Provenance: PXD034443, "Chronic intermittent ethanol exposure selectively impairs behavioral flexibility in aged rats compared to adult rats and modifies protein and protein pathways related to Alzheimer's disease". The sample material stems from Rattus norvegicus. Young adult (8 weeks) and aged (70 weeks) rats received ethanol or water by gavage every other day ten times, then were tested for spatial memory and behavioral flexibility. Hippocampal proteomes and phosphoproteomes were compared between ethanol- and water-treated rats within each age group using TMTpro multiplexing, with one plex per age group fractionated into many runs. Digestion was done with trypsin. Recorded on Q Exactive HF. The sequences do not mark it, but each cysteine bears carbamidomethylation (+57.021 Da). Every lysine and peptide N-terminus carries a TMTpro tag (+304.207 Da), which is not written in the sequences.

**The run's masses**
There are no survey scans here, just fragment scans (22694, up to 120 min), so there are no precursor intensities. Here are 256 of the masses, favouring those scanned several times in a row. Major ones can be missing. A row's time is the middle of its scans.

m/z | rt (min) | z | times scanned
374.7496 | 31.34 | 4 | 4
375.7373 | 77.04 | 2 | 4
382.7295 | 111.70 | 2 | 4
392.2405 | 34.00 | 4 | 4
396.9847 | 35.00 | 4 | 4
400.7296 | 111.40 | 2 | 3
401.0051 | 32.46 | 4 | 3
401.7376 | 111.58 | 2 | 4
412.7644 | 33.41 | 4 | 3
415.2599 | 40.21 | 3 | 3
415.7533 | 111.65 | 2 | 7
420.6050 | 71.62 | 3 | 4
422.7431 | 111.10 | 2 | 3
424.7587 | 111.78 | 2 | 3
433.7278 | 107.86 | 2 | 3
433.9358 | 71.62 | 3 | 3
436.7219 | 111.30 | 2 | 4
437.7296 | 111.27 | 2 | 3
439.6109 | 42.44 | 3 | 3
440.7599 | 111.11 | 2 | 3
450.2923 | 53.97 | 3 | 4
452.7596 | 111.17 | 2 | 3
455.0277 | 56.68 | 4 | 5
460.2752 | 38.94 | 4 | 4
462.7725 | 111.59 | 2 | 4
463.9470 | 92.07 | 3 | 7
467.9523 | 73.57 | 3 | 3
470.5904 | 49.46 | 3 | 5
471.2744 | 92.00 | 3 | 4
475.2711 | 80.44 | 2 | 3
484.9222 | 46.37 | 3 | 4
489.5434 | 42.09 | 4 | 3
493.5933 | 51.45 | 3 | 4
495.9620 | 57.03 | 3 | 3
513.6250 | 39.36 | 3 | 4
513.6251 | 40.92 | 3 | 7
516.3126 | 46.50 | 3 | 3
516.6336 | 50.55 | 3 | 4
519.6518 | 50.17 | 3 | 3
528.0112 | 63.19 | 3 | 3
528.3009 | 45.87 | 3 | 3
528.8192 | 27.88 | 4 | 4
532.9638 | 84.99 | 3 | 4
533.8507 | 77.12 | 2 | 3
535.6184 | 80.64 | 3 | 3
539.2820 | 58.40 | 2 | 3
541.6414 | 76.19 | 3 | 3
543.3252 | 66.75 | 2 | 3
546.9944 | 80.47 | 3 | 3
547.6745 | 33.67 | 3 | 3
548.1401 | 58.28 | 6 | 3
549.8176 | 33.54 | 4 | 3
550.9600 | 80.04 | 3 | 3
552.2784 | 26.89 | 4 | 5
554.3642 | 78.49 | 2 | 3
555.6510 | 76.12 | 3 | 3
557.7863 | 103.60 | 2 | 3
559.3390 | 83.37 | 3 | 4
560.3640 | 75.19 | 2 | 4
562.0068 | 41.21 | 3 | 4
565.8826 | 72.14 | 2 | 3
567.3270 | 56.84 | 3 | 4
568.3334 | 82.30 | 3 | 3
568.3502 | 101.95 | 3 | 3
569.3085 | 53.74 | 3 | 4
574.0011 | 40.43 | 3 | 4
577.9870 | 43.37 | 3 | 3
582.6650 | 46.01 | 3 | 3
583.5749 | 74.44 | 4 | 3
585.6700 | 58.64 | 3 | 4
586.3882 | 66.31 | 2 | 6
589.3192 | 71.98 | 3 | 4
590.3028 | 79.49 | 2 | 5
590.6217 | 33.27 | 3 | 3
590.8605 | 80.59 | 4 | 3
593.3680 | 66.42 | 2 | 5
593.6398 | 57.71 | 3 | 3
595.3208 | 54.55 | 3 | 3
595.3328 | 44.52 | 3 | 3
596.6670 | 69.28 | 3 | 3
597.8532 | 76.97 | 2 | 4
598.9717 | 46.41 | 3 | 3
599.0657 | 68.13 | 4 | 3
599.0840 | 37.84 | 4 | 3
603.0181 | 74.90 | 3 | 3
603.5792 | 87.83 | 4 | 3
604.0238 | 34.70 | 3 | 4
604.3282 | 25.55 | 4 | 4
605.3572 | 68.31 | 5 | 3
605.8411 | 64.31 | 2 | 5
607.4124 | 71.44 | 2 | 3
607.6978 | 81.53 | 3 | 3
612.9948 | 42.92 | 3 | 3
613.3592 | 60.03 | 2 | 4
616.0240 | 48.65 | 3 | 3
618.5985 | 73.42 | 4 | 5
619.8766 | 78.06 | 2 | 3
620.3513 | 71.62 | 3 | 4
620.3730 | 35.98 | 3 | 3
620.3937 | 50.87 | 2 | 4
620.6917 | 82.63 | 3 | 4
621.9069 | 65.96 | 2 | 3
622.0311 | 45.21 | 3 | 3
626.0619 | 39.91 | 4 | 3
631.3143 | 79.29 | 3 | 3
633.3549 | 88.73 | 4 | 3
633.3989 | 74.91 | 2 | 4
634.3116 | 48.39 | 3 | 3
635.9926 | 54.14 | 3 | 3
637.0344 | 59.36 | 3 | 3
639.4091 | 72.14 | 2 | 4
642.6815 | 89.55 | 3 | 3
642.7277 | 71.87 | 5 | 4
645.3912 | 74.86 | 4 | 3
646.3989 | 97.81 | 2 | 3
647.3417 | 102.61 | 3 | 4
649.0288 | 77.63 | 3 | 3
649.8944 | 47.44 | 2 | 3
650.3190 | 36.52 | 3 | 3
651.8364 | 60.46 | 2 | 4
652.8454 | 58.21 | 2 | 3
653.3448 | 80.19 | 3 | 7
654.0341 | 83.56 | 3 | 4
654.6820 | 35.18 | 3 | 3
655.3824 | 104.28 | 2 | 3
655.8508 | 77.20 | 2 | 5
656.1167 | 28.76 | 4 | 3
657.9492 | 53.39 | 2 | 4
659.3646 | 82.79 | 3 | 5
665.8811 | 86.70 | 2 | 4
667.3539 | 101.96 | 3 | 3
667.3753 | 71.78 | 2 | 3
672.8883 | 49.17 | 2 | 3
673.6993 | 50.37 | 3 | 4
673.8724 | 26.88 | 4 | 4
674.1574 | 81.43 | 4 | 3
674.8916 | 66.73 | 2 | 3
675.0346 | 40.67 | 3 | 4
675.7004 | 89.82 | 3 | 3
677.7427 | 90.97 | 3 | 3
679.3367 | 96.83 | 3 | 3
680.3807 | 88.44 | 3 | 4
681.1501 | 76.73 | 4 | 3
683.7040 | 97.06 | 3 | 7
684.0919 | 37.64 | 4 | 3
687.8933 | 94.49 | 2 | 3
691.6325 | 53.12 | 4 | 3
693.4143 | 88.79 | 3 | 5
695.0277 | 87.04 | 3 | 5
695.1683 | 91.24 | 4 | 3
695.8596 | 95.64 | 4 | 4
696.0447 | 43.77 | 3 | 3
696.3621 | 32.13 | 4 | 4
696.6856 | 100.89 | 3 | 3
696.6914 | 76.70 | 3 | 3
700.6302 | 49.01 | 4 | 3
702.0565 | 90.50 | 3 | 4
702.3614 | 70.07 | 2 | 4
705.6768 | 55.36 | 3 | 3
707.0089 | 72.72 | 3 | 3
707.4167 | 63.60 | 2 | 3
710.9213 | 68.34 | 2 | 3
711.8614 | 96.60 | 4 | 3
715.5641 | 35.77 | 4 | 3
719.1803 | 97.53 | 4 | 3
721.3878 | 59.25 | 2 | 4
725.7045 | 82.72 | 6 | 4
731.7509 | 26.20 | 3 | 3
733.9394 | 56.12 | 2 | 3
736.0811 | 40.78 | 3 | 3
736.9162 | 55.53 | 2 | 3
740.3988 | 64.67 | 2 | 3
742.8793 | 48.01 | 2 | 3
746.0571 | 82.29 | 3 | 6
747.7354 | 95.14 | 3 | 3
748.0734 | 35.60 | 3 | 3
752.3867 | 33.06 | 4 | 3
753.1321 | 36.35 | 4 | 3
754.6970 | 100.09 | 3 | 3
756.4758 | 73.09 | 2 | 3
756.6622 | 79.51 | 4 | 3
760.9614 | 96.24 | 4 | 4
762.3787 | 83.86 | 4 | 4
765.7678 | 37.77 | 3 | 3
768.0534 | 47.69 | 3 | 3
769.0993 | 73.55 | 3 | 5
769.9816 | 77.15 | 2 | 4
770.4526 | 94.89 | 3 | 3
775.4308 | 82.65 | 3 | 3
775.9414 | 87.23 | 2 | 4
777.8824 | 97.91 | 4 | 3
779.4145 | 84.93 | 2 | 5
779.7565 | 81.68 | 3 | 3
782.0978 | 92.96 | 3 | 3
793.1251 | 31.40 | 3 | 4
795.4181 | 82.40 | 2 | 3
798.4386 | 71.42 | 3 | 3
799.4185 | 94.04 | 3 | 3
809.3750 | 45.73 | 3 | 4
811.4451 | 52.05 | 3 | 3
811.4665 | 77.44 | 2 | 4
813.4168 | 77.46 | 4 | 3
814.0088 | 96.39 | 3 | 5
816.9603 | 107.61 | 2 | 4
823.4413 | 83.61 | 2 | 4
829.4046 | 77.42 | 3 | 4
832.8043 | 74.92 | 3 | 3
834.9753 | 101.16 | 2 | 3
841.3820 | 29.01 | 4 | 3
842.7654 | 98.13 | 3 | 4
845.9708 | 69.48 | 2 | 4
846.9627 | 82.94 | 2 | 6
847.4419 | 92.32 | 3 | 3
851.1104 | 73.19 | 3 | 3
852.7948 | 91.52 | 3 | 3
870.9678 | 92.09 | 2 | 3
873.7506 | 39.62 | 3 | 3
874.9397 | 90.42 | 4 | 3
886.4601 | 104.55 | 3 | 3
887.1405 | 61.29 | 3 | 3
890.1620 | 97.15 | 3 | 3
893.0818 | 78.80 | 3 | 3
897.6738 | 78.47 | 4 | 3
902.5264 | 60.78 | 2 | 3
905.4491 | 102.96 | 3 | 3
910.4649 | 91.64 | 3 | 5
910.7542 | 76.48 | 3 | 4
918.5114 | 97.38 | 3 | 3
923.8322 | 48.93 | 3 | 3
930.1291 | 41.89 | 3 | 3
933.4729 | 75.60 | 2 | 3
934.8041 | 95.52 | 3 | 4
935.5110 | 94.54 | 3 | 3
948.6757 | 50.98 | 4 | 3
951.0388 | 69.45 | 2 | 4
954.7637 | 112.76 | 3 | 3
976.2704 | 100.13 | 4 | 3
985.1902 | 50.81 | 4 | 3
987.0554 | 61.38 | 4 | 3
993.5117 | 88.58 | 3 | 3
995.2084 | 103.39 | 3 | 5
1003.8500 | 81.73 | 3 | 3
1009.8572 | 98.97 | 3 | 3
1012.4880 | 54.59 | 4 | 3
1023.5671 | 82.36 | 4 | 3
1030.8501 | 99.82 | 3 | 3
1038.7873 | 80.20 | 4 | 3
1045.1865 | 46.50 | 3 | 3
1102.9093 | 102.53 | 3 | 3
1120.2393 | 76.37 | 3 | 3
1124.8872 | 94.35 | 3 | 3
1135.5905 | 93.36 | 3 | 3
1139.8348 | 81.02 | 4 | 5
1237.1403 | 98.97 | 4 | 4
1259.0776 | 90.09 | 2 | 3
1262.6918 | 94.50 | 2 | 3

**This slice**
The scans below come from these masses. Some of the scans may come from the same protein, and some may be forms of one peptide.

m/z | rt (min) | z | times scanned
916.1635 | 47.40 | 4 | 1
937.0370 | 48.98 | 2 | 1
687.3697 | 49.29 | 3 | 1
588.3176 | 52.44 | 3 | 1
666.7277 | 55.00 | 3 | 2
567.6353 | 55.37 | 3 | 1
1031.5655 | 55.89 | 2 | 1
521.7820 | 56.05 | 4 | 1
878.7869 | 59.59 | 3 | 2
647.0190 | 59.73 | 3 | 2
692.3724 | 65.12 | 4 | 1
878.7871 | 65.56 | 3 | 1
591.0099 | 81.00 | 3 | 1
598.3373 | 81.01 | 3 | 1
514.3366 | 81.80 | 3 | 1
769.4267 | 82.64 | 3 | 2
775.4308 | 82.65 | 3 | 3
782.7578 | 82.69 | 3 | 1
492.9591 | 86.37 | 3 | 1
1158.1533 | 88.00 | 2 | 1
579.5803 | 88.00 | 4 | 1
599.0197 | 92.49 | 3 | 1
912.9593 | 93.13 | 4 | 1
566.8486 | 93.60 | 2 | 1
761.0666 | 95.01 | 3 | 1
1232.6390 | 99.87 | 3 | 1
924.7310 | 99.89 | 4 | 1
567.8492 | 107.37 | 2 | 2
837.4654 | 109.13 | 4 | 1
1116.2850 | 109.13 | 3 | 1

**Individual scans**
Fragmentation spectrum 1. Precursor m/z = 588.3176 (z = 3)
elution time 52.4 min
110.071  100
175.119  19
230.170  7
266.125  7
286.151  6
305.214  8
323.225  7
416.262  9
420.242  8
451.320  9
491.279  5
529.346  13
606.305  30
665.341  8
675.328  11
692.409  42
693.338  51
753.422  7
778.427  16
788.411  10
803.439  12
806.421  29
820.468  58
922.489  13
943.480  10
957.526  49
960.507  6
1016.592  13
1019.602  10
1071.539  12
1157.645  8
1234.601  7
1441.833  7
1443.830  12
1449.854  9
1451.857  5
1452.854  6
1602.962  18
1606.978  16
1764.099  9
Matched peaks:
175.119 y1
416.262 y3
529.346 y4
692.409 y5
820.468 y6
957.526 y7
1157.645 y9
420.242 b1
491.279 b2
606.305 b3
693.338 b4
806.421 b5
943.480 b6
1071.539 b7
1234.601 b8
286.151 y2-NH3
803.439 y6-NH3
675.328 b4-H2O
788.411 b5-H2O
665.341 b9-H2O++
778.427 a5
266.125 int(HQ)
110.071 imm(H)
305.214 tag ion
First choice: DADSIHQYLLQR
Match confidence: 99%
Not ruled out: -
Protein: Aminopeptidase (Npepps, F1M9V7)

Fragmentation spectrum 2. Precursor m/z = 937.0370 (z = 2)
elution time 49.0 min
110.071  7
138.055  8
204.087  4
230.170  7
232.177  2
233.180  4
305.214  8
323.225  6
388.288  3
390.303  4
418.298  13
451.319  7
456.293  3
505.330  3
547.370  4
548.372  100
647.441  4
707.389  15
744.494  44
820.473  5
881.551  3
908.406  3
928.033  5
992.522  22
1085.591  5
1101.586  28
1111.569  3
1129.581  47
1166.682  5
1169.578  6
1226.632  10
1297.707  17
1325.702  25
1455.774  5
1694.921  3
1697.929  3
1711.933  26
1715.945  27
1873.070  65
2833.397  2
Matched peaks:
451.319 y1
548.372 y2
647.441 y3
744.494 y4
881.551 y5
1166.682 y8
1455.774 y11
418.298 b1
505.330 b2
707.389 b4
820.473 b5
992.522 b7
1129.581 b8
1226.632 b9
1325.702 b10
1111.569 b8-H2O
390.303 a1
1101.586 a8
1297.707 a10
928.033 parent-H2O++
1873.070 parent
110.071 imm(H)
305.214 tag ion
First choice: ISSDLDGHPVPK
Match confidence: 99%
Not ruled out: -
Protein: Transketolase (Tkt, P50137)

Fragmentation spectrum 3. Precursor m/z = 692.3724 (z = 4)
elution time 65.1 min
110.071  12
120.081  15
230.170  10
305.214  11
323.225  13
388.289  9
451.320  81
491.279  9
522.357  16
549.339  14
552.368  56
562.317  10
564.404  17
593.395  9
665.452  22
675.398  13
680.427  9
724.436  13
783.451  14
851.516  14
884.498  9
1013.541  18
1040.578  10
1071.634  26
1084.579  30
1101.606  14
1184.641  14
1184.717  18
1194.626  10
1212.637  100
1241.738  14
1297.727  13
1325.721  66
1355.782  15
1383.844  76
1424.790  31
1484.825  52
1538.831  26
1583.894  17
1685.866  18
Matched peaks:
451.320 y1
552.368 y2
665.452 y3
851.516 y5
549.339 b2
783.451 b4
884.498 b5
1013.541 b6
1084.579 b7
1212.637 b8
1325.721 b9
1424.790 b10
1538.831 b11
1685.866 b12
1194.626 b8-H2O
1184.641 a8
1297.727 a9
110.071 imm(H)
305.214 tag ion
First choice: IMPHTEAQIVNM(+15.99)ETGELTK
Match confidence: 99%
Not ruled out: -
Protein: Medium-chain acyl-CoA ligase ACSF2, mitochondrial (Acsf2, Q499N5)

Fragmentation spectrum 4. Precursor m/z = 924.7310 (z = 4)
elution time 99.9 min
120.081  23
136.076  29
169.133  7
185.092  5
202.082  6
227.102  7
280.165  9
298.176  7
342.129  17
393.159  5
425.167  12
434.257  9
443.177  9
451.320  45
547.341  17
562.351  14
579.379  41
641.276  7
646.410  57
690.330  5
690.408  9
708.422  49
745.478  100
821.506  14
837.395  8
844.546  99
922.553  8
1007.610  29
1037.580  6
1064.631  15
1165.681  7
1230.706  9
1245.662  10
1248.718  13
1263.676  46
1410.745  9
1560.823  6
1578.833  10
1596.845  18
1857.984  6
Matched peaks:
451.320 y1
579.379 y2
708.422 y3
821.506 y4
922.553 y5
1037.580 y6
1263.676 y8
1410.745 y9
434.257 b1
547.341 b2
646.410 b3
745.478 b4
844.546 b5
1007.610 b6
1064.631 b7
1165.681 b8
1596.845 b12
562.351 y2-NH3
690.408 y3-H2O
1245.662 y8-H2O
1248.718 b9-H2O
1578.833 b12-H2O
185.092 int(SP)
202.082 int(NS)
227.102 int(PE)
280.165 int(PVT-H2O)
298.176 int(PVT)
342.129 int(PED)
393.159 int(FMN)
443.177 int(PEDT)
690.330 int(PVTFMN)
120.081 imm(F)
136.076 imm(Y)
First choice: ELVVVYGTTENSPVTFMNFPEDTLEQK
Match confidence: 99%
Not ruled out: -
Protein: Medium-chain acyl-CoA ligase ACSF2, mitochondrial (Acsf2, Q499N5)

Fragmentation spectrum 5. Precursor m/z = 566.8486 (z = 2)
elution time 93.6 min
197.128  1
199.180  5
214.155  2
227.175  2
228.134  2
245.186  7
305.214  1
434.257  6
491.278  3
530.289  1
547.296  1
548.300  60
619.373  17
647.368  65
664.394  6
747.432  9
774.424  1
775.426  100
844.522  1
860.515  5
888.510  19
Matched peaks:
245.186 y2
434.257 b1
491.278 b2
548.300 b3
647.368 b4
775.426 b5
888.510 b6
227.175 y2-H2O
530.289 b3-H2O
619.373 a4
747.432 a5
860.515 a6
228.134 int(VQ)
305.214 tag ion
First choice: EGGVQLLL
Match confidence: 99%
Not ruled out: -
Protein: Septin-7 (Septin7, Q9WVC0)

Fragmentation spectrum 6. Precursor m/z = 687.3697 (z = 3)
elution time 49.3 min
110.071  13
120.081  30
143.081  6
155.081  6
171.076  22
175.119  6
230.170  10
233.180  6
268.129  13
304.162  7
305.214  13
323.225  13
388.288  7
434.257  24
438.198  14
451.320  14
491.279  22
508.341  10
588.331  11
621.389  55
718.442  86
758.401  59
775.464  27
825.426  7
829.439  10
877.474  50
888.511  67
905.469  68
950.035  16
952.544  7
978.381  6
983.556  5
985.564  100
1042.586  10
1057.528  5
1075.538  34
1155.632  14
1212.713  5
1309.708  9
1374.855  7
Matched peaks:
451.320 y1
508.341 y2
621.389 y3
718.442 y4
775.464 y5
888.511 y6
985.564 y7
1042.586 y8
1155.632 y9
434.257 b1
491.279 b2
588.331 b3
758.401 b5
905.469 b6
1075.538 b8
1057.528 b8-H2O
877.474 a6
143.081 int(P(+15.99)G-CO)
155.081 int(GP)
171.076 int(P(+15.99)G)
268.129 int(GPP(+15.99))
438.198 int(P(+15.99)GPP(+15.99)G)
120.081 imm(F)
305.214 tag ion
First choice: EGPP(+15.99)GFP(+15.99)GPP(+15.99)GPP(+15.99)GK
Match confidence: 75%
Not ruled out: -
Protein: Collagen alpha-1(XVIII) chain (Col18a1, A0A8I6GLR1), if the peptide is right

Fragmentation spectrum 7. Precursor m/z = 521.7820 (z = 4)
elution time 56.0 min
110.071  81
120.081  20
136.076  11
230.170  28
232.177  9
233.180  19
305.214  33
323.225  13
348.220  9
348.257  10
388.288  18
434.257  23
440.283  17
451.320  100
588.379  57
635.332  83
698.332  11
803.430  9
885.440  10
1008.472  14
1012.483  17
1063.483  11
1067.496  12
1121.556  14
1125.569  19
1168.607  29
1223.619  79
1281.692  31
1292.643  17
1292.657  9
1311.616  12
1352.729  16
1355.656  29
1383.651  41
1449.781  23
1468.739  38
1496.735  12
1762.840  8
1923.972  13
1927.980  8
Matched peaks:
451.320 y1
588.379 y2
1168.607 y7
1281.692 y8
1352.729 y9
1449.781 y10
434.257 b1
635.332 b3
1223.619 b9
1383.651 b10
1496.735 b11
1355.656 a10
1468.739 a11
110.071 imm(H)
305.214 tag ion
First choice: ESNPALGIDCLHK, carrying a sodium ion in place of a proton (+21.982 Da) at an undetermined site
Match confidence: 90%
Not ruled out: -
Protein: T-complex protein 1 subunit epsilon (Cct5, Q68FQ0)

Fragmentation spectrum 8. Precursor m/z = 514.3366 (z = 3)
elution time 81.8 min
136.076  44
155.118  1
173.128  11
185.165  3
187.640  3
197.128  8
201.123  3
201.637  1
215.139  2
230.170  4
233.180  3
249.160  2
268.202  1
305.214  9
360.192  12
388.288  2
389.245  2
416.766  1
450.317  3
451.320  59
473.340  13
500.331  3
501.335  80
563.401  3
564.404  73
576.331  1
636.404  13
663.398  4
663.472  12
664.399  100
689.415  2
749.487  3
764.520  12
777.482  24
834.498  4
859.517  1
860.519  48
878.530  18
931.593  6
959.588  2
Matched peaks:
451.320 y1
564.404 y2
663.472 y3
764.520 y4
501.335 b2
664.399 b3
777.482 b4
878.530 b5
860.519 b5-H2O
959.588 b6-H2O
473.340 a2
636.404 a3
749.487 a4
173.128 int(TV-CO)
197.128 int(LT-H2O)
201.123 int(TV)
215.139 int(LT)
136.076 imm(Y)
305.214 tag ion
First choice: PVYLTVLK
Match confidence: 99%
Not ruled out: -
Protein: Aminopeptidase (Npepps, F1M9V7)

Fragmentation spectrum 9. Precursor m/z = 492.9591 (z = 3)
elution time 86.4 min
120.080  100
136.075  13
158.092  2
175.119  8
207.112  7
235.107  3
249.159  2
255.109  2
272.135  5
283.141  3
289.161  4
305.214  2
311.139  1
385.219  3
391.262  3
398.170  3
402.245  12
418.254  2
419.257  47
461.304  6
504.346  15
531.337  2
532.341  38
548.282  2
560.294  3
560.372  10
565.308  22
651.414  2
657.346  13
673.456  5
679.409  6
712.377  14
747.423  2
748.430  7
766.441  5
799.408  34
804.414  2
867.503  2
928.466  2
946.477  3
Matched peaks:
175.119 y1
560.294 y4
657.346 y5
804.414 y6
461.304 b2
560.372 b3
673.456 b4
158.092 y1-NH3
272.135 y4-NH3++
120.080 imm(F)
305.214 tag ion
First choice: GVVLFPWQAR
Match confidence: 99%
Not ruled out: -
Protein: DNA polymerase delta interacting protein 2 (Poldip2, A0A8I6A984)

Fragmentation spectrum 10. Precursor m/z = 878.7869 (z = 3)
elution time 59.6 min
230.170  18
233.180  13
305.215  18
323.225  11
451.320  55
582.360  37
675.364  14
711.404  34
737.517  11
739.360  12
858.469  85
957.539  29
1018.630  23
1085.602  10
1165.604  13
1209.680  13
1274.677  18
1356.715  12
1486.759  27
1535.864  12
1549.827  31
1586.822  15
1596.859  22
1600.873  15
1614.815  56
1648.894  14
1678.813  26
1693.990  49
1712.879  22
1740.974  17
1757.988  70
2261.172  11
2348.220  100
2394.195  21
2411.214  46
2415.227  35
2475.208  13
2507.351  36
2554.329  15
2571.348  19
Matched peaks:
451.320 y1
582.360 y2
711.404 y3
858.469 y4
957.539 y5
1085.602 y6
737.517 b1
1209.680 b5-CH4SO
1356.715 b6-CH4SO
1712.879 b9-CH4SO
305.215 tag ion
First choice: KMEM(+15.99)EM(+15.99)EQVFEMK
Match confidence: 45%
Not ruled out: KM(+15.99)EM(+15.99)EMEQVFEMK, probability 30%; KM(+15.99)EMEM(+15.99)EQVFEMK, probability 25%
The site of the modification is ambiguous.
Protein: Septin-7 (Septin7, Q9WVC0)

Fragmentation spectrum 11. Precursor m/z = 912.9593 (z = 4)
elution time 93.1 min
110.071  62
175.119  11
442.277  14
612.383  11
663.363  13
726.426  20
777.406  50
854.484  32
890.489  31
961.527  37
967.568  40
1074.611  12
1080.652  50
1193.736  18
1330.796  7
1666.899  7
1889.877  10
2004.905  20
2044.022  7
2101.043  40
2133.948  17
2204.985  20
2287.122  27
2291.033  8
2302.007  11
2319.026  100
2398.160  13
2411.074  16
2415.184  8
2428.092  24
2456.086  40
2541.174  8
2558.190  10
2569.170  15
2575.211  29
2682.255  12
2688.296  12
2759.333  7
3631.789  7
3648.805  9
Matched peaks:
175.119 y1
442.277 y4
612.383 y6
726.426 y7
854.484 y8
967.568 y9
1080.652 y10
1193.736 y11
1330.796 y12
2044.022 y18
2101.043 y19
2287.122 y20
2415.184 y21
2575.211 y22
2688.296 y23
2759.333 y24
663.363 b4
777.406 b5
890.489 b6
961.527 b7
1074.611 b8
1889.877 b14
2004.905 b15
2133.948 b16
2204.985 b17
2319.026 b18
2456.086 b19
2569.170 b20
2682.255 b21
2398.160 y21-NH3
2558.190 y22-NH3
2302.007 b18-NH3
2291.033 a18
2428.092 a19
2541.174 a20
3648.805 parent
110.071 imm(H)
First choice: ETGANLAICQWGFDDEANHLLLQNGLPAVR plus a sodium ion in place of a proton (+21.982 Da), site not determined
Match confidence: 90%
Not ruled out: -
Protein: T-complex protein 1 subunit epsilon (Cct5, Q68FQ0)

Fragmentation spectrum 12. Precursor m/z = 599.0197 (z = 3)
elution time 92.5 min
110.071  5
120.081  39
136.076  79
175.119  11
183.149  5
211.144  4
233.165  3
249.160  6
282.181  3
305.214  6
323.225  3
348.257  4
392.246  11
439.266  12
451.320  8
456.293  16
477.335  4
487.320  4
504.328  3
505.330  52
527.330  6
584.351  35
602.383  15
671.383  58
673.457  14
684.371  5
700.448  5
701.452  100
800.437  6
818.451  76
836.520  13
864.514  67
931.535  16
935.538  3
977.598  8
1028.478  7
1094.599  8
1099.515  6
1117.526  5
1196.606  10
Matched peaks:
175.119 y1
456.293 y4
527.330 y5
584.351 y6
671.383 y7
818.451 y8
931.535 y9
1094.599 y10
392.246 b1
505.330 b2
602.383 b3
701.452 b4
864.514 b5
977.598 b6
439.266 y4-NH3
800.437 y8-H2O
487.320 b2-H2O
477.335 a2
673.457 a4
836.520 a5
183.149 int(LP-CO)
211.144 int(LP)
282.181 int(APL)
120.081 imm(F)
136.076 imm(Y)
305.214 tag ion
First choice: SLPVYIFSGAPLAR
Match confidence: 99%
Not ruled out: -
Protein: SLIT and NTRK-like family, member 4 (Slitrk4, A0A8I6AET5)

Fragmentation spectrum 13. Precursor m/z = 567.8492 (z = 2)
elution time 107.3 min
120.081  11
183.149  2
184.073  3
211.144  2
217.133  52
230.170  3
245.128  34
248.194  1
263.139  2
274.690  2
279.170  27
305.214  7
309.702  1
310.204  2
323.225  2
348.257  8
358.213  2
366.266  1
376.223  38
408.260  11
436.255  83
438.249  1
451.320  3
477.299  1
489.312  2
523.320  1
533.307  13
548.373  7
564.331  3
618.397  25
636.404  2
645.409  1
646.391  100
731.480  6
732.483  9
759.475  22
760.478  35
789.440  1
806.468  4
Matched peaks:
279.170 y2
376.223 y3
489.312 y4
436.255 b1
533.307 b2
646.391 b3
759.475 b4
358.213 y3-H2O
408.260 a1
618.397 a3
731.480 a4
183.149 int(PI-CO)
211.144 int(PI)
217.133 int(PF-CO)
245.128 int(PF)
120.081 imm(F)
305.214 tag ion
First choice: MPIIPFL
Match confidence: 95%
Not ruled out: -
Protein: Very-long-chain enoyl-CoA reductase (Tecr, Q64232)

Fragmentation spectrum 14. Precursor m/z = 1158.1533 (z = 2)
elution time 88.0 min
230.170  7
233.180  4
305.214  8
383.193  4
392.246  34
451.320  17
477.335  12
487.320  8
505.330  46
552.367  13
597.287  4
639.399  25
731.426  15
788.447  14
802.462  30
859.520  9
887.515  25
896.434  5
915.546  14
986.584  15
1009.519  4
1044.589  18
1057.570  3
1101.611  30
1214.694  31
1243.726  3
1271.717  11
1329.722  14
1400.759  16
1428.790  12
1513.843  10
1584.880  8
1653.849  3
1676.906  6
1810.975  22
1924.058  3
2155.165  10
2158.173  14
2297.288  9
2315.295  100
Matched peaks:
451.320 y1
552.367 y2
639.399 y3
802.462 y4
915.546 y5
1044.589 y6
1214.694 y8
1329.722 y9
1428.790 y10
1584.880 y12
1810.975 y14
1924.058 y15
392.246 b1
505.330 b2
731.426 b4
788.447 b5
887.515 b6
986.584 b7
1101.611 b8
1271.717 b10
1400.759 b11
1513.843 b12
1676.906 b13
487.320 b2-H2O
477.335 a2
859.520 a6
1243.726 a10
2315.295 parent
383.193 int(PEGV)
597.287 int(PEGVVD)
305.214 tag ion
First choice: SLPEGVVDGIEIYSTK
Match confidence: 99%
Not ruled out: -
Protein: Inter-alpha-trypsin inhibitor heavy chain H3 (Itih3, Q63416)

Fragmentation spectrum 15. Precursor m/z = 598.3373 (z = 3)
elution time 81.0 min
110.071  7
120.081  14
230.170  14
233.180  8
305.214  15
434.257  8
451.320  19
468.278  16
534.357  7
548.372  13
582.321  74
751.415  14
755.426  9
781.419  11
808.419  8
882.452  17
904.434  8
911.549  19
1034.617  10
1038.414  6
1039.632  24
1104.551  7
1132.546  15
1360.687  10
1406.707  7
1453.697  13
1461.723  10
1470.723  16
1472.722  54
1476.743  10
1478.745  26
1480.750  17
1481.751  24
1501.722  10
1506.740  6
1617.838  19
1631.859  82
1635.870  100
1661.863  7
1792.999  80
Matched peaks:
451.320 y1
548.372 y2
911.549 y5
434.257 b1
882.452 b5
1132.546 b7
1104.551 a7
1792.999 parent
120.081 imm(F)
305.214 tag ion
First choice: EVSFDVELPK, carrying a sodium ion in place of a proton (+21.982 Da) at an undetermined site
Match confidence: 40%
Not ruled out: -
Protein: Inter-alpha-trypsin inhibitor heavy chain H3 (Itih3, Q63416), if the peptide is right

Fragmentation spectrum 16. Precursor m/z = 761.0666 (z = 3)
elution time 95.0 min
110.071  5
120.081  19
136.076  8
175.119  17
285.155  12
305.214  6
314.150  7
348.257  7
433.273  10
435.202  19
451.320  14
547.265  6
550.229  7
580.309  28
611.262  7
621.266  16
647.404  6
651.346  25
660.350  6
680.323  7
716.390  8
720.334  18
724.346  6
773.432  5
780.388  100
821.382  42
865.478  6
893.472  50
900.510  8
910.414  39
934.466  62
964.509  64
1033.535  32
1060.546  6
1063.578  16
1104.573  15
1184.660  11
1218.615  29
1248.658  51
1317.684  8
Matched peaks:
175.119 y1
435.202 y3
550.229 y4
621.266 y5
720.334 y6
821.382 y7
934.466 y8
1033.535 y9
1104.573 y10
1218.615 y11
1317.684 y12
433.273 b1
580.309 b2
651.346 b3
780.388 b4
893.472 b5
964.509 b6
1063.578 b7
1248.658 b9
716.390 b4-CH4SO
900.510 b6-CH4SO
1184.660 b9-CH4SO
865.478 a5
285.155 int(AVN)
305.214 tag ion
First choice: QM(+15.99)AEIAVNAVLTVADMER
Match confidence: 99%
Not ruled out: -
Protein: T-complex protein 1 subunit epsilon (Cct5, Q68FQ0)
Likely co-fragmented peptide: MEDTEPFSAELLSAM(+15.99)MR (3+, m/z 760.03): y5 611.262, b3 680.323, y6 724.346, b5 910.414

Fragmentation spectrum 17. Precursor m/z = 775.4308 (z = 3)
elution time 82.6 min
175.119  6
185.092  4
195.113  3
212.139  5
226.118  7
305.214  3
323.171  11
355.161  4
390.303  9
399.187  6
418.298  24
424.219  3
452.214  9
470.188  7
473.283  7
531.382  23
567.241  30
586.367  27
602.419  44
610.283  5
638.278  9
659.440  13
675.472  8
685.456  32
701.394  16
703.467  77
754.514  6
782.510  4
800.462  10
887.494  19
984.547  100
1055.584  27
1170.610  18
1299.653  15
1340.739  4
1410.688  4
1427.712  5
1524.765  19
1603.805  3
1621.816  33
Matched peaks:
175.119 y1
473.283 y4
586.367 y5
701.394 y6
800.462 y7
887.494 y8
984.547 y9
1055.584 y10
1170.610 y11
1299.653 y12
1427.712 y13
1524.765 y14
1621.816 y15
418.298 b1
531.382 b2
602.419 b3
703.467 b4
1340.739 b10
1410.688 y13-NH3
1603.805 y15-H2O
685.456 b4-H2O
782.510 b5-H2O
390.303 a1
675.472 a4
185.092 int(PS)
195.113 int(PP)
226.118 int(PQ)
323.171 int(PPQ)
355.161 int(PQE)
399.187 int(PSVD)
424.219 int(TPPQ)
452.214 int(PPQE)
470.188 int(PQED)
567.241 int(PPQED)
638.278 int(PPQEDA)
305.214 tag ion
First choice: ILATPPQEDAPSVDIANIR
Match confidence: 99%
Not ruled out: -
Protein: Transketolase (Tkt, P50137)

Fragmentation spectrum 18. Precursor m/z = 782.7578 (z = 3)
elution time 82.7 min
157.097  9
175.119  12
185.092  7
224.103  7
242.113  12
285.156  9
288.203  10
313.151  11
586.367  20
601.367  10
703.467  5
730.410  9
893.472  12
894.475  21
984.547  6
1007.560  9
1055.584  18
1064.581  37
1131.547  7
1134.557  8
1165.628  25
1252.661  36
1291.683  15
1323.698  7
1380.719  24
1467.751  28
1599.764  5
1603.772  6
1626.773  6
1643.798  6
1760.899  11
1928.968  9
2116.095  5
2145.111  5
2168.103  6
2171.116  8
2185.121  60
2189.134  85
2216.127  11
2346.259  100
Matched peaks:
175.119 y1
288.203 y2
586.367 y5
984.547 y9
1055.584 y10
1643.798 y15
1928.968 y18
703.467 b4
1291.683 b9
1760.899 b14
1626.773 y15-NH3
2346.259 parent
First choice: ILATPPQEDAPSVDIANIR with a sodium ion in place of a proton (+21.982 Da); the site is not settled
Match confidence: 40%
Not ruled out: -
Protein: Transketolase (Tkt, P50137), if the peptide is right

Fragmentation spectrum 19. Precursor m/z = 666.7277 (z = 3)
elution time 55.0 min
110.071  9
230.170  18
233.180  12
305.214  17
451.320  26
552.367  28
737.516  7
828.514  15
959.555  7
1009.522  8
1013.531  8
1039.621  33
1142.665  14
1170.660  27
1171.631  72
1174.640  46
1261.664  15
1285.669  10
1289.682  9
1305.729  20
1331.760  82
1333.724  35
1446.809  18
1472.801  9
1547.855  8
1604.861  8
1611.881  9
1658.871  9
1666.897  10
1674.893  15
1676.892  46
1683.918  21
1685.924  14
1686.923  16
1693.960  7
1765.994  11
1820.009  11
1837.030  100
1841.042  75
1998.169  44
Matched peaks:
451.320 y1
552.367 y2
828.514 y4
959.555 y5
1261.664 y8
737.516 b1
1039.621 b4
1170.660 b5
1333.724 b6
1446.809 b7
1547.855 b8
1142.665 a5
1305.729 a6
1998.169 parent
305.214 tag ion
First choice: KGMNMYLTK
Match confidence: 99%
Not ruled out: -
Protein: Aminopeptidase (Npepps, F1M9V7)

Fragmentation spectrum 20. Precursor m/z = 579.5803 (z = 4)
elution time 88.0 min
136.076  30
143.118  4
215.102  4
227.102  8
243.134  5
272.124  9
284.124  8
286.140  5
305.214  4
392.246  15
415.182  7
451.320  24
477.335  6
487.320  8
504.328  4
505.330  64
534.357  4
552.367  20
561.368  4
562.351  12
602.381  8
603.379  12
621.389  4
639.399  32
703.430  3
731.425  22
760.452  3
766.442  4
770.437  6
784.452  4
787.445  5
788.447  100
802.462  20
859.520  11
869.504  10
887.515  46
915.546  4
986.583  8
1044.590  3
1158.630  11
Same neutral mass as scan 14, at another charge and at about the same time. Recurring here: scan 14's b6, b7, y1, y2, y3, y4, y5 and y6.
Matched peaks:
451.320 y1
552.367 y2
639.399 y3
802.462 y4
915.546 y5
1044.590 y6
392.246 b1
505.330 b2
602.381 b3
731.425 b4
788.447 b5
887.515 b6
986.583 b7
1158.630 b9
534.357 y2-H2O
621.389 y3-H2O
784.452 y4-H2O
487.320 b2-H2O
770.437 b5-H2O
869.504 b6-H2O
477.335 a2
703.430 a4
760.452 a5
859.520 a6
215.102 int(VD)
227.102 int(PE)
243.134 int(IE)
272.124 int(VDG)
284.124 int(PEG)
286.140 int(EGV)
415.182 int(DGIE)
136.076 imm(Y)
305.214 tag ion
First choice: SLPEGVVDGIEIYSTK
Match confidence: 99%
Not ruled out: -
Protein: Inter-alpha-trypsin inhibitor heavy chain H3 (Itih3, Q63416)

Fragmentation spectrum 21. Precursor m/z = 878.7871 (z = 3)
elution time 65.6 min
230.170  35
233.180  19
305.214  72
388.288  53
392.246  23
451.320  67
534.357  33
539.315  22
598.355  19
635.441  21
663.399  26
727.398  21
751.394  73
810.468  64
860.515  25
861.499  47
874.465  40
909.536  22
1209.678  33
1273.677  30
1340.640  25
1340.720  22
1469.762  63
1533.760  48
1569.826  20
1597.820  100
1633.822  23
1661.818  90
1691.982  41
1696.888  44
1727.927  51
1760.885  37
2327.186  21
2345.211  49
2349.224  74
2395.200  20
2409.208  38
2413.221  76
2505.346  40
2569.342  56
Matched peaks:
451.320 y1
598.355 y2
727.398 y3
874.465 y4
1273.677 b5
1533.760 b7
1661.818 b8
1760.885 b9
534.357 y2-CH4SO
663.399 y3-CH4SO
810.468 y4-CH4SO
909.536 y5-CH4SO
1209.678 b5-CH4SO
1340.720 b6-CH4SO
1469.762 b7-CH4SO
1597.820 b8-CH4SO
1696.888 b9-CH4SO
1633.822 a8
305.214 tag ion
First choice: KM(+15.99)EMEMEQVFEM(+15.99)K
Match confidence: 50%
Not ruled out: KMEM(+15.99)EMEQVFEM(+15.99)K, probability 50%
The site of the modification is ambiguous.
Protein: Septin-7 (Septin7, Q9WVC0)

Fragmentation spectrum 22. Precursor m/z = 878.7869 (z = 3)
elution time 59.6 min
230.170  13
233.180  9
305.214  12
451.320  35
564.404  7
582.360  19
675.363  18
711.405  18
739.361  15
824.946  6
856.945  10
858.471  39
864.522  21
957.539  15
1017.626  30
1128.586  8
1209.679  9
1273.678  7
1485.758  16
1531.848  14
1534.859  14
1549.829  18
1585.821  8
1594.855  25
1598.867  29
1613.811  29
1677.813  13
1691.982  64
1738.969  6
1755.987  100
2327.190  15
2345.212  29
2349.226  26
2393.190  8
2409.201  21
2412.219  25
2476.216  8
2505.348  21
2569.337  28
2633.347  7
Matched peaks:
451.320 y1
582.360 y2
711.405 y3
858.471 y4
957.539 y5
1273.678 b5
1677.813 b8
1209.679 b5-CH4SO
1485.758 b7-CH4SO
1613.811 b8-CH4SO
305.214 tag ion
First choice: KM(+15.99)EMEM(+15.99)EQVFEMK
Match confidence: 50%
Not ruled out: KMEM(+15.99)EM(+15.99)EQVFEMK, probability 45%
The site of the modification is ambiguous.
Protein: Septin-7 (Septin7, Q9WVC0)

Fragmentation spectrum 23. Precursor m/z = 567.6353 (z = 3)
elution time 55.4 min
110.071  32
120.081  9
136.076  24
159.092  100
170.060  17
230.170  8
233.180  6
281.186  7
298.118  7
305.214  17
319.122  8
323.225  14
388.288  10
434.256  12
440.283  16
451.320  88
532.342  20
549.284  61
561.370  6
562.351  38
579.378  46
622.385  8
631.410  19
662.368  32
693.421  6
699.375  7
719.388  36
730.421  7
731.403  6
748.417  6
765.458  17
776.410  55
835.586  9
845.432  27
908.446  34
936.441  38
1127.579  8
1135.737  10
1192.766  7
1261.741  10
Matched peaks:
451.320 y1
579.378 y2
765.458 y3
434.256 b1
549.284 b2
662.368 b3
719.388 b4
776.410 b5
936.441 b6
561.370 y2-H2O
562.351 y2-NH3
748.417 a5
908.446 a6
159.092 imm(W)
305.214 tag ion
First choice: EDLGGCWQK
Match confidence: 99%
Not ruled out: -
Protein: FOS like 1, AP-1 transcription factor subunit (Ccdc85b, A0A8I6A834)

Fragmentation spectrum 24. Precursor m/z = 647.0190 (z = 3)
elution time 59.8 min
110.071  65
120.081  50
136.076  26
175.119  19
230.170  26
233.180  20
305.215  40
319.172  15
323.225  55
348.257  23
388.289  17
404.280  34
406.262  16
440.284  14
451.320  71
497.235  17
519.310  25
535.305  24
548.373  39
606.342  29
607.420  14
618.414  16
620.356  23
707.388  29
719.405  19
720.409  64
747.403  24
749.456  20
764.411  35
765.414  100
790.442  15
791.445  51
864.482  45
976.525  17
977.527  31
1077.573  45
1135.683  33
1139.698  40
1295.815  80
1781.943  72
Matched peaks:
175.119 y1
319.172 y3
719.405 y7
790.442 y8
406.262 b1
535.305 b2
606.342 b3
707.388 b4
764.411 b5
305.215 tag ion
First choice: TEATGVTGQASSLLSGR
Match confidence: 90%
Not ruled out: -
Protein: Collagen alpha-1(XVIII) chain (Col18a1, A0A8I6GLR1)

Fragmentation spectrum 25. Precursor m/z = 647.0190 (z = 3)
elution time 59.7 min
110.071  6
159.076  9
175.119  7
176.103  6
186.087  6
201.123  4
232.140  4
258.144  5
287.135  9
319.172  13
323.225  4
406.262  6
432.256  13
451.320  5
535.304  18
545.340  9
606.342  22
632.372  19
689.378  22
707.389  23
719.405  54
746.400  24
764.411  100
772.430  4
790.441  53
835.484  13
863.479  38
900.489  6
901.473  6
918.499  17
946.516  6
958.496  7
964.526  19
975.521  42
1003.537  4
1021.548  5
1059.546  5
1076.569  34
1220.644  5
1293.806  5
Same precursor as scan 24 and at about the same time. The peaks in common include that scan's b2, b3, b4, b5, y1, y3, y7 and y8.
Matched peaks:
175.119 y1
232.140 y2
319.172 y3
432.256 y4
545.340 y5
632.372 y6
719.405 y7
790.441 y8
918.499 y9
975.521 y10
1076.569 y11
406.262 b1
535.304 b2
606.342 b3
707.389 b4
764.411 b5
863.479 b6
964.526 b7
1021.548 b8
1220.644 b10
772.430 y8-H2O
900.489 y9-H2O
901.473 y9-NH3
958.496 y10-NH3
1059.546 y11-NH3
689.378 b4-H2O
746.400 b5-H2O
946.516 b7-H2O
1003.537 b8-H2O
835.484 a6
159.076 int(TG)
186.087 int(GQ)
201.123 int(VT)
258.144 int(TGV)
287.135 int(TGQ)
First choice: TEATGVTGQASSLLSGR
Match confidence: 99%
Not ruled out: -
Protein: Collagen alpha-1(XVIII) chain (Col18a1, A0A8I6GLR1)

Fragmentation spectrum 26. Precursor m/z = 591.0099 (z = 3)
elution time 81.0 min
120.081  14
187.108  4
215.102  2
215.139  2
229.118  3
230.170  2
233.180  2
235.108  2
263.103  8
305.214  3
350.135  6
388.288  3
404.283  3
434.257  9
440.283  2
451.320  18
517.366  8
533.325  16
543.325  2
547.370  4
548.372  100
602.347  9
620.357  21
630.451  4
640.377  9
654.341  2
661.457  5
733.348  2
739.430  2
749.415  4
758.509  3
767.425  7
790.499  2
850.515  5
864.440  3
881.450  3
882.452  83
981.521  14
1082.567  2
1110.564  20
Matched peaks:
451.320 y1
548.372 y2
661.457 y3
790.499 y4
434.257 b1
533.325 b2
620.357 b3
767.425 b4
882.452 b5
981.521 b6
1110.564 b7
602.347 b3-H2O
749.415 b4-H2O
864.440 b5-H2O
739.430 a4
1082.567 a7
187.108 int(VS)
215.102 int(DV)
229.118 int(VE)
235.108 int(SF)
263.103 int(FD)
350.135 int(SFD)
120.081 imm(F)
305.214 tag ion
First choice: EVSFDVELPK
Match confidence: 99%
Not ruled out: -
Protein: Inter-alpha-trypsin inhibitor heavy chain H3 (Itih3, Q63416)

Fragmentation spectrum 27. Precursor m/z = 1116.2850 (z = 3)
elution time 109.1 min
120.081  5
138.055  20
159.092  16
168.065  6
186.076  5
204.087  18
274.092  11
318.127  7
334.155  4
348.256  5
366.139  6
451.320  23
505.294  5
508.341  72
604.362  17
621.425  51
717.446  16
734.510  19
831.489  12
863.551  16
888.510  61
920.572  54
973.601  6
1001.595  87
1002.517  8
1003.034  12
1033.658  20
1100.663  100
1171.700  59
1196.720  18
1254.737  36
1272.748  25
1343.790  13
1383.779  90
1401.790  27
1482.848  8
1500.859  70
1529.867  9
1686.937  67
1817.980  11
Matched peaks:
451.320 y1
508.341 y2
621.425 y3
734.510 y4
863.551 y5
920.572 y6
1033.658 y7
1196.720 y8
1343.790 y9
1529.867 y10
505.294 b2
604.362 b3
717.446 b4
831.489 b5
888.510 b6
1001.595 b7
1100.663 b8
1171.700 b9
1272.748 b10
1401.790 b11
1500.859 b12
1686.937 b13
1817.980 b14
1254.737 b10-H2O
1383.779 b11-H2O
1482.848 b12-H2O
973.601 a7
318.127 int(WM)
334.155 int(WF)
120.081 imm(F)
159.092 imm(W)
First choice: EAVLNGLVATEVWMWFYIGEIIGK
Match confidence: 90%
Not ruled out: EAVLNGLVATEVWMWFYIGEILGK, probability 5%
The I/L forms fit the peaks equally well.
Protein: ATP synthase F(0) complex subunit g, mitochondrial (Atp5mg, Q6PDU7)

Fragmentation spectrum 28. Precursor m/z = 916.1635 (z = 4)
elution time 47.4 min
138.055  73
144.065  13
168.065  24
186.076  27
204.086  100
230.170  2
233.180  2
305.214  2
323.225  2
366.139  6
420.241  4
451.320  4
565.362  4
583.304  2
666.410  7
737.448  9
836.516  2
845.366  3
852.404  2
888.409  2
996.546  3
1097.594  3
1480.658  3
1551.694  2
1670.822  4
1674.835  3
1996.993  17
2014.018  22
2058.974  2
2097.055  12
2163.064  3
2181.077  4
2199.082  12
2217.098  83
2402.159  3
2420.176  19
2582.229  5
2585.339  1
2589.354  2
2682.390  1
Matched peaks:
451.320 y1
565.362 y2
666.410 y3
737.448 y4
836.516 y5
996.546 y6
1097.594 y7
420.241 b1
583.304 b2
138.055 HexNAc fragment
144.065 HexNAc fragment
168.065 HexNAc-2H2O
186.076 HexNAc-H2O
204.086 HexNAc
366.139 HexHexNAc
2014.018 Y0
2217.098 Y1
2420.176 Y2
2582.229 Y3
305.214 tag ion
First choice: DYGNYTCVATNK with an N-glycan of about 1648 Da, composition not settled
Match confidence: 90%
Not ruled out: -
Protein: Opioid-binding protein/cell adhesion molecule (Opcml, P32736)

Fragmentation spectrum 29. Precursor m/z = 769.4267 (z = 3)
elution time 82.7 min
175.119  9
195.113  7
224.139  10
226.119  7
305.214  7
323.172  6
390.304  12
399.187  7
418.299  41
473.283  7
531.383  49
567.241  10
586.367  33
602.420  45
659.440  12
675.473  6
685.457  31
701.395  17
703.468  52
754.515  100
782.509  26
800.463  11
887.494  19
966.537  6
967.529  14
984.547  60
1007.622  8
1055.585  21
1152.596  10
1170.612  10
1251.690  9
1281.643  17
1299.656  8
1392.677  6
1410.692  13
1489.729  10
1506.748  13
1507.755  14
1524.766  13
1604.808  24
Matched peaks:
175.119 y1
473.283 y4
586.367 y5
701.395 y6
800.463 y7
887.494 y8
984.547 y9
1055.585 y10
1170.612 y11
1281.643 y12
1506.748 y14
418.299 b1
531.383 b2
602.420 b3
703.468 b4
1251.690 b9
966.537 y9-H2O
967.529 y9-NH3
1152.596 y11-H2O
1392.677 y13-NH3
1489.729 y14-NH3
685.457 b4-H2O
782.509 b5-H2O
1007.622 b7-H2O
390.304 a1
675.473 a4
195.113 int(PP)
226.119 int(PQ)
323.172 int(PPQ)
399.187 int(PSVD)
305.214 tag ion
1507.755 y14 isotope
First choice: ILATPPQE(-18.01)DAPSVDIANIR
Match confidence: 25%
Not ruled out: ILATPPQED(-18.01)APSVDIANIR, probability 10%
The site of the modification is ambiguous.
Protein: Transketolase (Tkt, P50137), if the peptide is right

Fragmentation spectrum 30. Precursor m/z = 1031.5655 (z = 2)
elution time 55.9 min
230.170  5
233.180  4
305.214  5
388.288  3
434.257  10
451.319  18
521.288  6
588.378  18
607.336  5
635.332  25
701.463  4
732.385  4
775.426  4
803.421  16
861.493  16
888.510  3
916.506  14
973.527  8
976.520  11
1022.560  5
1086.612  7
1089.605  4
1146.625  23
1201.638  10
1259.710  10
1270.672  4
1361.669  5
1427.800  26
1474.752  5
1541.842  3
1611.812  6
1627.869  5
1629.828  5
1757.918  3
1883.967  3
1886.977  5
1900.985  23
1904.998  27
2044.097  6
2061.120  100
Relative to scan 7, this peptide measures about 21.98 Da lighter. Shared peaks include that scan's b1, b3, y1 and y2. Shifted by that mass: that scan's b9 to 1201.638, b10 to 1361.669, b11 to 1474.752, y7 to 1146.625, y8 to 1259.710.
Matched peaks:
451.319 y1
588.378 y2
701.463 y3
861.493 y4
976.520 y5
1089.605 y6
1146.625 y7
1259.710 y8
1427.800 y10
1541.842 y11
434.257 b1
521.288 b2
635.332 b3
732.385 b4
803.421 b5
916.506 b6
973.527 b7
1086.612 b8
1201.638 b9
1361.669 b10
1474.752 b11
1611.812 b12
607.336 a3
775.426 a5
888.510 a6
1022.560 parent-H2O++
305.214 tag ion
First choice: ESNPALGIDCLHK
Match confidence: 99%
Not ruled out: -
Protein: T-complex protein 1 subunit epsilon (Cct5, Q68FQ0)

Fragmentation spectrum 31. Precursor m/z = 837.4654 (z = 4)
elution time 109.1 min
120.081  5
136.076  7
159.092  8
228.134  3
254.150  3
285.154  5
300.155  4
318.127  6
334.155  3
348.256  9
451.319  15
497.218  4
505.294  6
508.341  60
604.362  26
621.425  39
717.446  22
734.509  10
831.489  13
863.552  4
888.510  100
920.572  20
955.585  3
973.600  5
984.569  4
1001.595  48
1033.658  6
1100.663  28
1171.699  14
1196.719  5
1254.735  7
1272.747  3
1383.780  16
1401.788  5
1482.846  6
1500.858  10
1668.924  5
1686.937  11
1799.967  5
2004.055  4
Same neutral mass as scan 27, in a different charge state and at about the same time. Recurring here: scan 27's y1, y2, y3, y4, y5, y6, y7 and y8.
Matched peaks:
451.319 y1
508.341 y2
621.425 y3
734.509 y4
863.552 y5
920.572 y6
1033.658 y7
1196.719 y8
505.294 b2
604.362 b3
717.446 b4
831.489 b5
888.510 b6
1001.595 b7
1100.663 b8
1171.699 b9
1272.747 b10
1401.788 b11
1500.858 b12
1686.937 b13
2004.055 b15
984.569 b7-NH3
1254.735 b10-H2O
1383.780 b11-H2O
1482.846 b12-H2O
1668.924 b13-H2O
1799.967 b14-H2O
973.600 a7
228.134 int(LN)
285.154 int(LNG)
300.155 int(IGE)
318.127 int(WM)
334.155 int(WF)
497.218 int(WFY)
120.081 imm(F)
136.076 imm(Y)
159.092 imm(W)
First choice: EAVLNGLVATEVWMWFYIGEIIGK
Match confidence: 90%
Not ruled out: EAVLNGLVATEVWMWFYIGEILGK, probability 5%
The I/L forms fit the peaks equally well.
Protein: ATP synthase F(0) complex subunit g, mitochondrial (Atp5mg, Q6PDU7)

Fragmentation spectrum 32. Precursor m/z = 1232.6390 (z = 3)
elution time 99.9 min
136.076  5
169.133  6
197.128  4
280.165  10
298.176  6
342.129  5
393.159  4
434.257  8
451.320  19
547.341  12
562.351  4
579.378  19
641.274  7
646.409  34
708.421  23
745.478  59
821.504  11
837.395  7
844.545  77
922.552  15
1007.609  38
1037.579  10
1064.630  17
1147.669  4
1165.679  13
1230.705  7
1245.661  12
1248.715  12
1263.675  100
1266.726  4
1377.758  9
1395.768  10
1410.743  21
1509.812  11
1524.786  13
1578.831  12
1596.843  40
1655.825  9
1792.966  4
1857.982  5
Same neutral mass as scan 4, in a different charge state and at about the same time. Shared peaks include that scan's y1, y2, y3, y4, y5, y6, y8 and y9.
Matched peaks:
451.320 y1
579.378 y2
708.421 y3
821.504 y4
922.552 y5
1037.579 y6
1263.675 y8
1410.743 y9
1524.786 y10
1655.825 y11
434.257 b1
547.341 b2
646.409 b3
745.478 b4
844.545 b5
1007.609 b6
1064.630 b7
1165.679 b8
1266.726 b9
1395.768 b10
1509.812 b11
1596.843 b12
1792.966 b14
562.351 y2-NH3
1245.661 y8-H2O
1147.669 b8-H2O
1248.715 b9-H2O
1377.758 b10-H2O
1578.831 b12-H2O
169.133 int(PV-CO)
197.128 int(PV)
280.165 int(PVT-H2O)
298.176 int(PVT)
342.129 int(PED)
393.159 int(FMN)
136.076 imm(Y)
First choice: ELVVVYGTTENSPVTFMNFPEDTLEQK
Match confidence: 99%
Not ruled out: -
Protein: Medium-chain acyl-CoA ligase ACSF2, mitochondrial (Acsf2, Q499N5)

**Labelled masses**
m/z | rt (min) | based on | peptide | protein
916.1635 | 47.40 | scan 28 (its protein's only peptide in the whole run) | DYGNYTCVATNK, glycosylated (about 1648 Da of glycan, composition uncertain) | Opcml (rests on one peptide)
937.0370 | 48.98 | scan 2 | ISSDLDGHPVPK | Tkt
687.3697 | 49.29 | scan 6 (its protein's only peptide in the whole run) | EGPP(+15.99)GFP(+15.99)GPP(+15.99)GPP(+15.99)GK (uncertain) | Col18a1, if the peptide is right (rests on one peptide)
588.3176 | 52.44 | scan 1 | DADSIHQYLLQR | Npepps
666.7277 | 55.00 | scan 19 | KGMNMYLTK | Npepps
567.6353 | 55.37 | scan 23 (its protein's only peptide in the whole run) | EDLGGCWQK | Ccdc85b (rests on one peptide)
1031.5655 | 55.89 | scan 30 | ESNPALGIDCLHK | Cct5
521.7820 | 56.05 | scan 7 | ESNPALGIDCLHK with a sodium ion in place of a proton (+21.982 Da) (unlocalised) | Cct5
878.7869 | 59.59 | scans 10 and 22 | KM(+15.99)EMEM(+15.99)EQVFEMK (site uncertain) | Septin7
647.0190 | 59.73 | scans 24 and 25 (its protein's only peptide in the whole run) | TEATGVTGQASSLLSGR | Col18a1 (rests on one peptide)
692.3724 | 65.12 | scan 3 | IMPHTEAQIVNM(+15.99)ETGELTK | Acsf2
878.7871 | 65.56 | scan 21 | KM(+15.99)EMEMEQVFEM(+15.99)K (site uncertain) | Septin7
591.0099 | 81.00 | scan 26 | EVSFDVELPK | Itih3
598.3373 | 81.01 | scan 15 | EVSFDVELPK plus a sodium ion in place of a proton (+21.982 Da), site not determined (only a guess) | Itih3, if the peptide is right
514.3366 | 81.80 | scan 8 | PVYLTVLK | Npepps
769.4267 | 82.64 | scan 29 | ILATPPQE(-18.01)DAPSVDIANIR (only a guess) | Tkt, if the peptide is right
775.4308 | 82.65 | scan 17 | ILATPPQEDAPSVDIANIR | Tkt
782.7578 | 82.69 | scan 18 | ILATPPQEDAPSVDIANIR + a sodium ion in place of a proton (+21.982 Da) (site open) (only a guess) | Tkt, if the peptide is right
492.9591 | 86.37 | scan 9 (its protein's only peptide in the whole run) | GVVLFPWQAR | Poldip2 (rests on one peptide)
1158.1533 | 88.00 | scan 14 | SLPEGVVDGIEIYSTK | Itih3
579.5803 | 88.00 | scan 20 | SLPEGVVDGIEIYSTK | Itih3
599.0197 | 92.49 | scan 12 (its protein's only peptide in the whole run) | SLPVYIFSGAPLAR | Slitrk4 (rests on one peptide)
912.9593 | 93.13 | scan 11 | ETGANLAICQWGFDDEANHLLLQNGLPAVR plus a sodium ion in place of a proton (+21.982 Da), site not determined | Cct5
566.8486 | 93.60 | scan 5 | EGGVQLLL | Septin7
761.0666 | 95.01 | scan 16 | QM(+15.99)AEIAVNAVLTVADMER | Cct5
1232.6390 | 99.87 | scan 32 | ELVVVYGTTENSPVTFMNFPEDTLEQK | Acsf2
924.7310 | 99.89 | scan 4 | ELVVVYGTTENSPVTFMNFPEDTLEQK | Acsf2
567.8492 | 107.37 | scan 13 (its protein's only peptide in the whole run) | MPIIPFL | Tecr (rests on one peptide)
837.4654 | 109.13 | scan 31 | EAVLNGLVATEVWMWFYIGEIIGK | Atp5mg
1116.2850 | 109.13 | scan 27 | EAVLNGLVATEVWMWFYIGEIIGK | Atp5mg

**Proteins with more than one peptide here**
- Scans 1, 8 and 19: 3 peptides of Aminopeptidase (Npepps, F1M9V7). These scans cover residues 460-468, 747-754 and 902-913 of its 920 residues.
- Scans 2 and 17: 2 peptides of Transketolase (Tkt, P50137). These scans cover residues 103-114 and 284-302 of its 623 residues. Scans 18 and 29 may belong here too.
- Scans 3, 4 and 32: 2 peptides of Medium-chain acyl-CoA ligase ACSF2, mitochondrial (Acsf2, Q499N5). These scans cover residues 403-429 and 436-454 of its 615 residues.
- Scans 5, 10, 21 and 22: 2 peptides of Septin-7 (Septin7, Q9WVC0). These scans cover residues 101-108 and 351-363 of its 436 residues.
- Scans 7, 11, 16 and 30: 3 peptides of T-complex protein 1 subunit epsilon (Cct5, Q68FQ0). These scans cover residues 184-201, 294-323 and 484-496 of its 541 residues.
- Scans 14, 20 and 26: 2 peptides of Inter-alpha-trypsin inhibitor heavy chain H3 (Itih3, Q63416). These scans cover residues 34-49 and 76-85 of its 887 residues. Scan 15 may belong here too.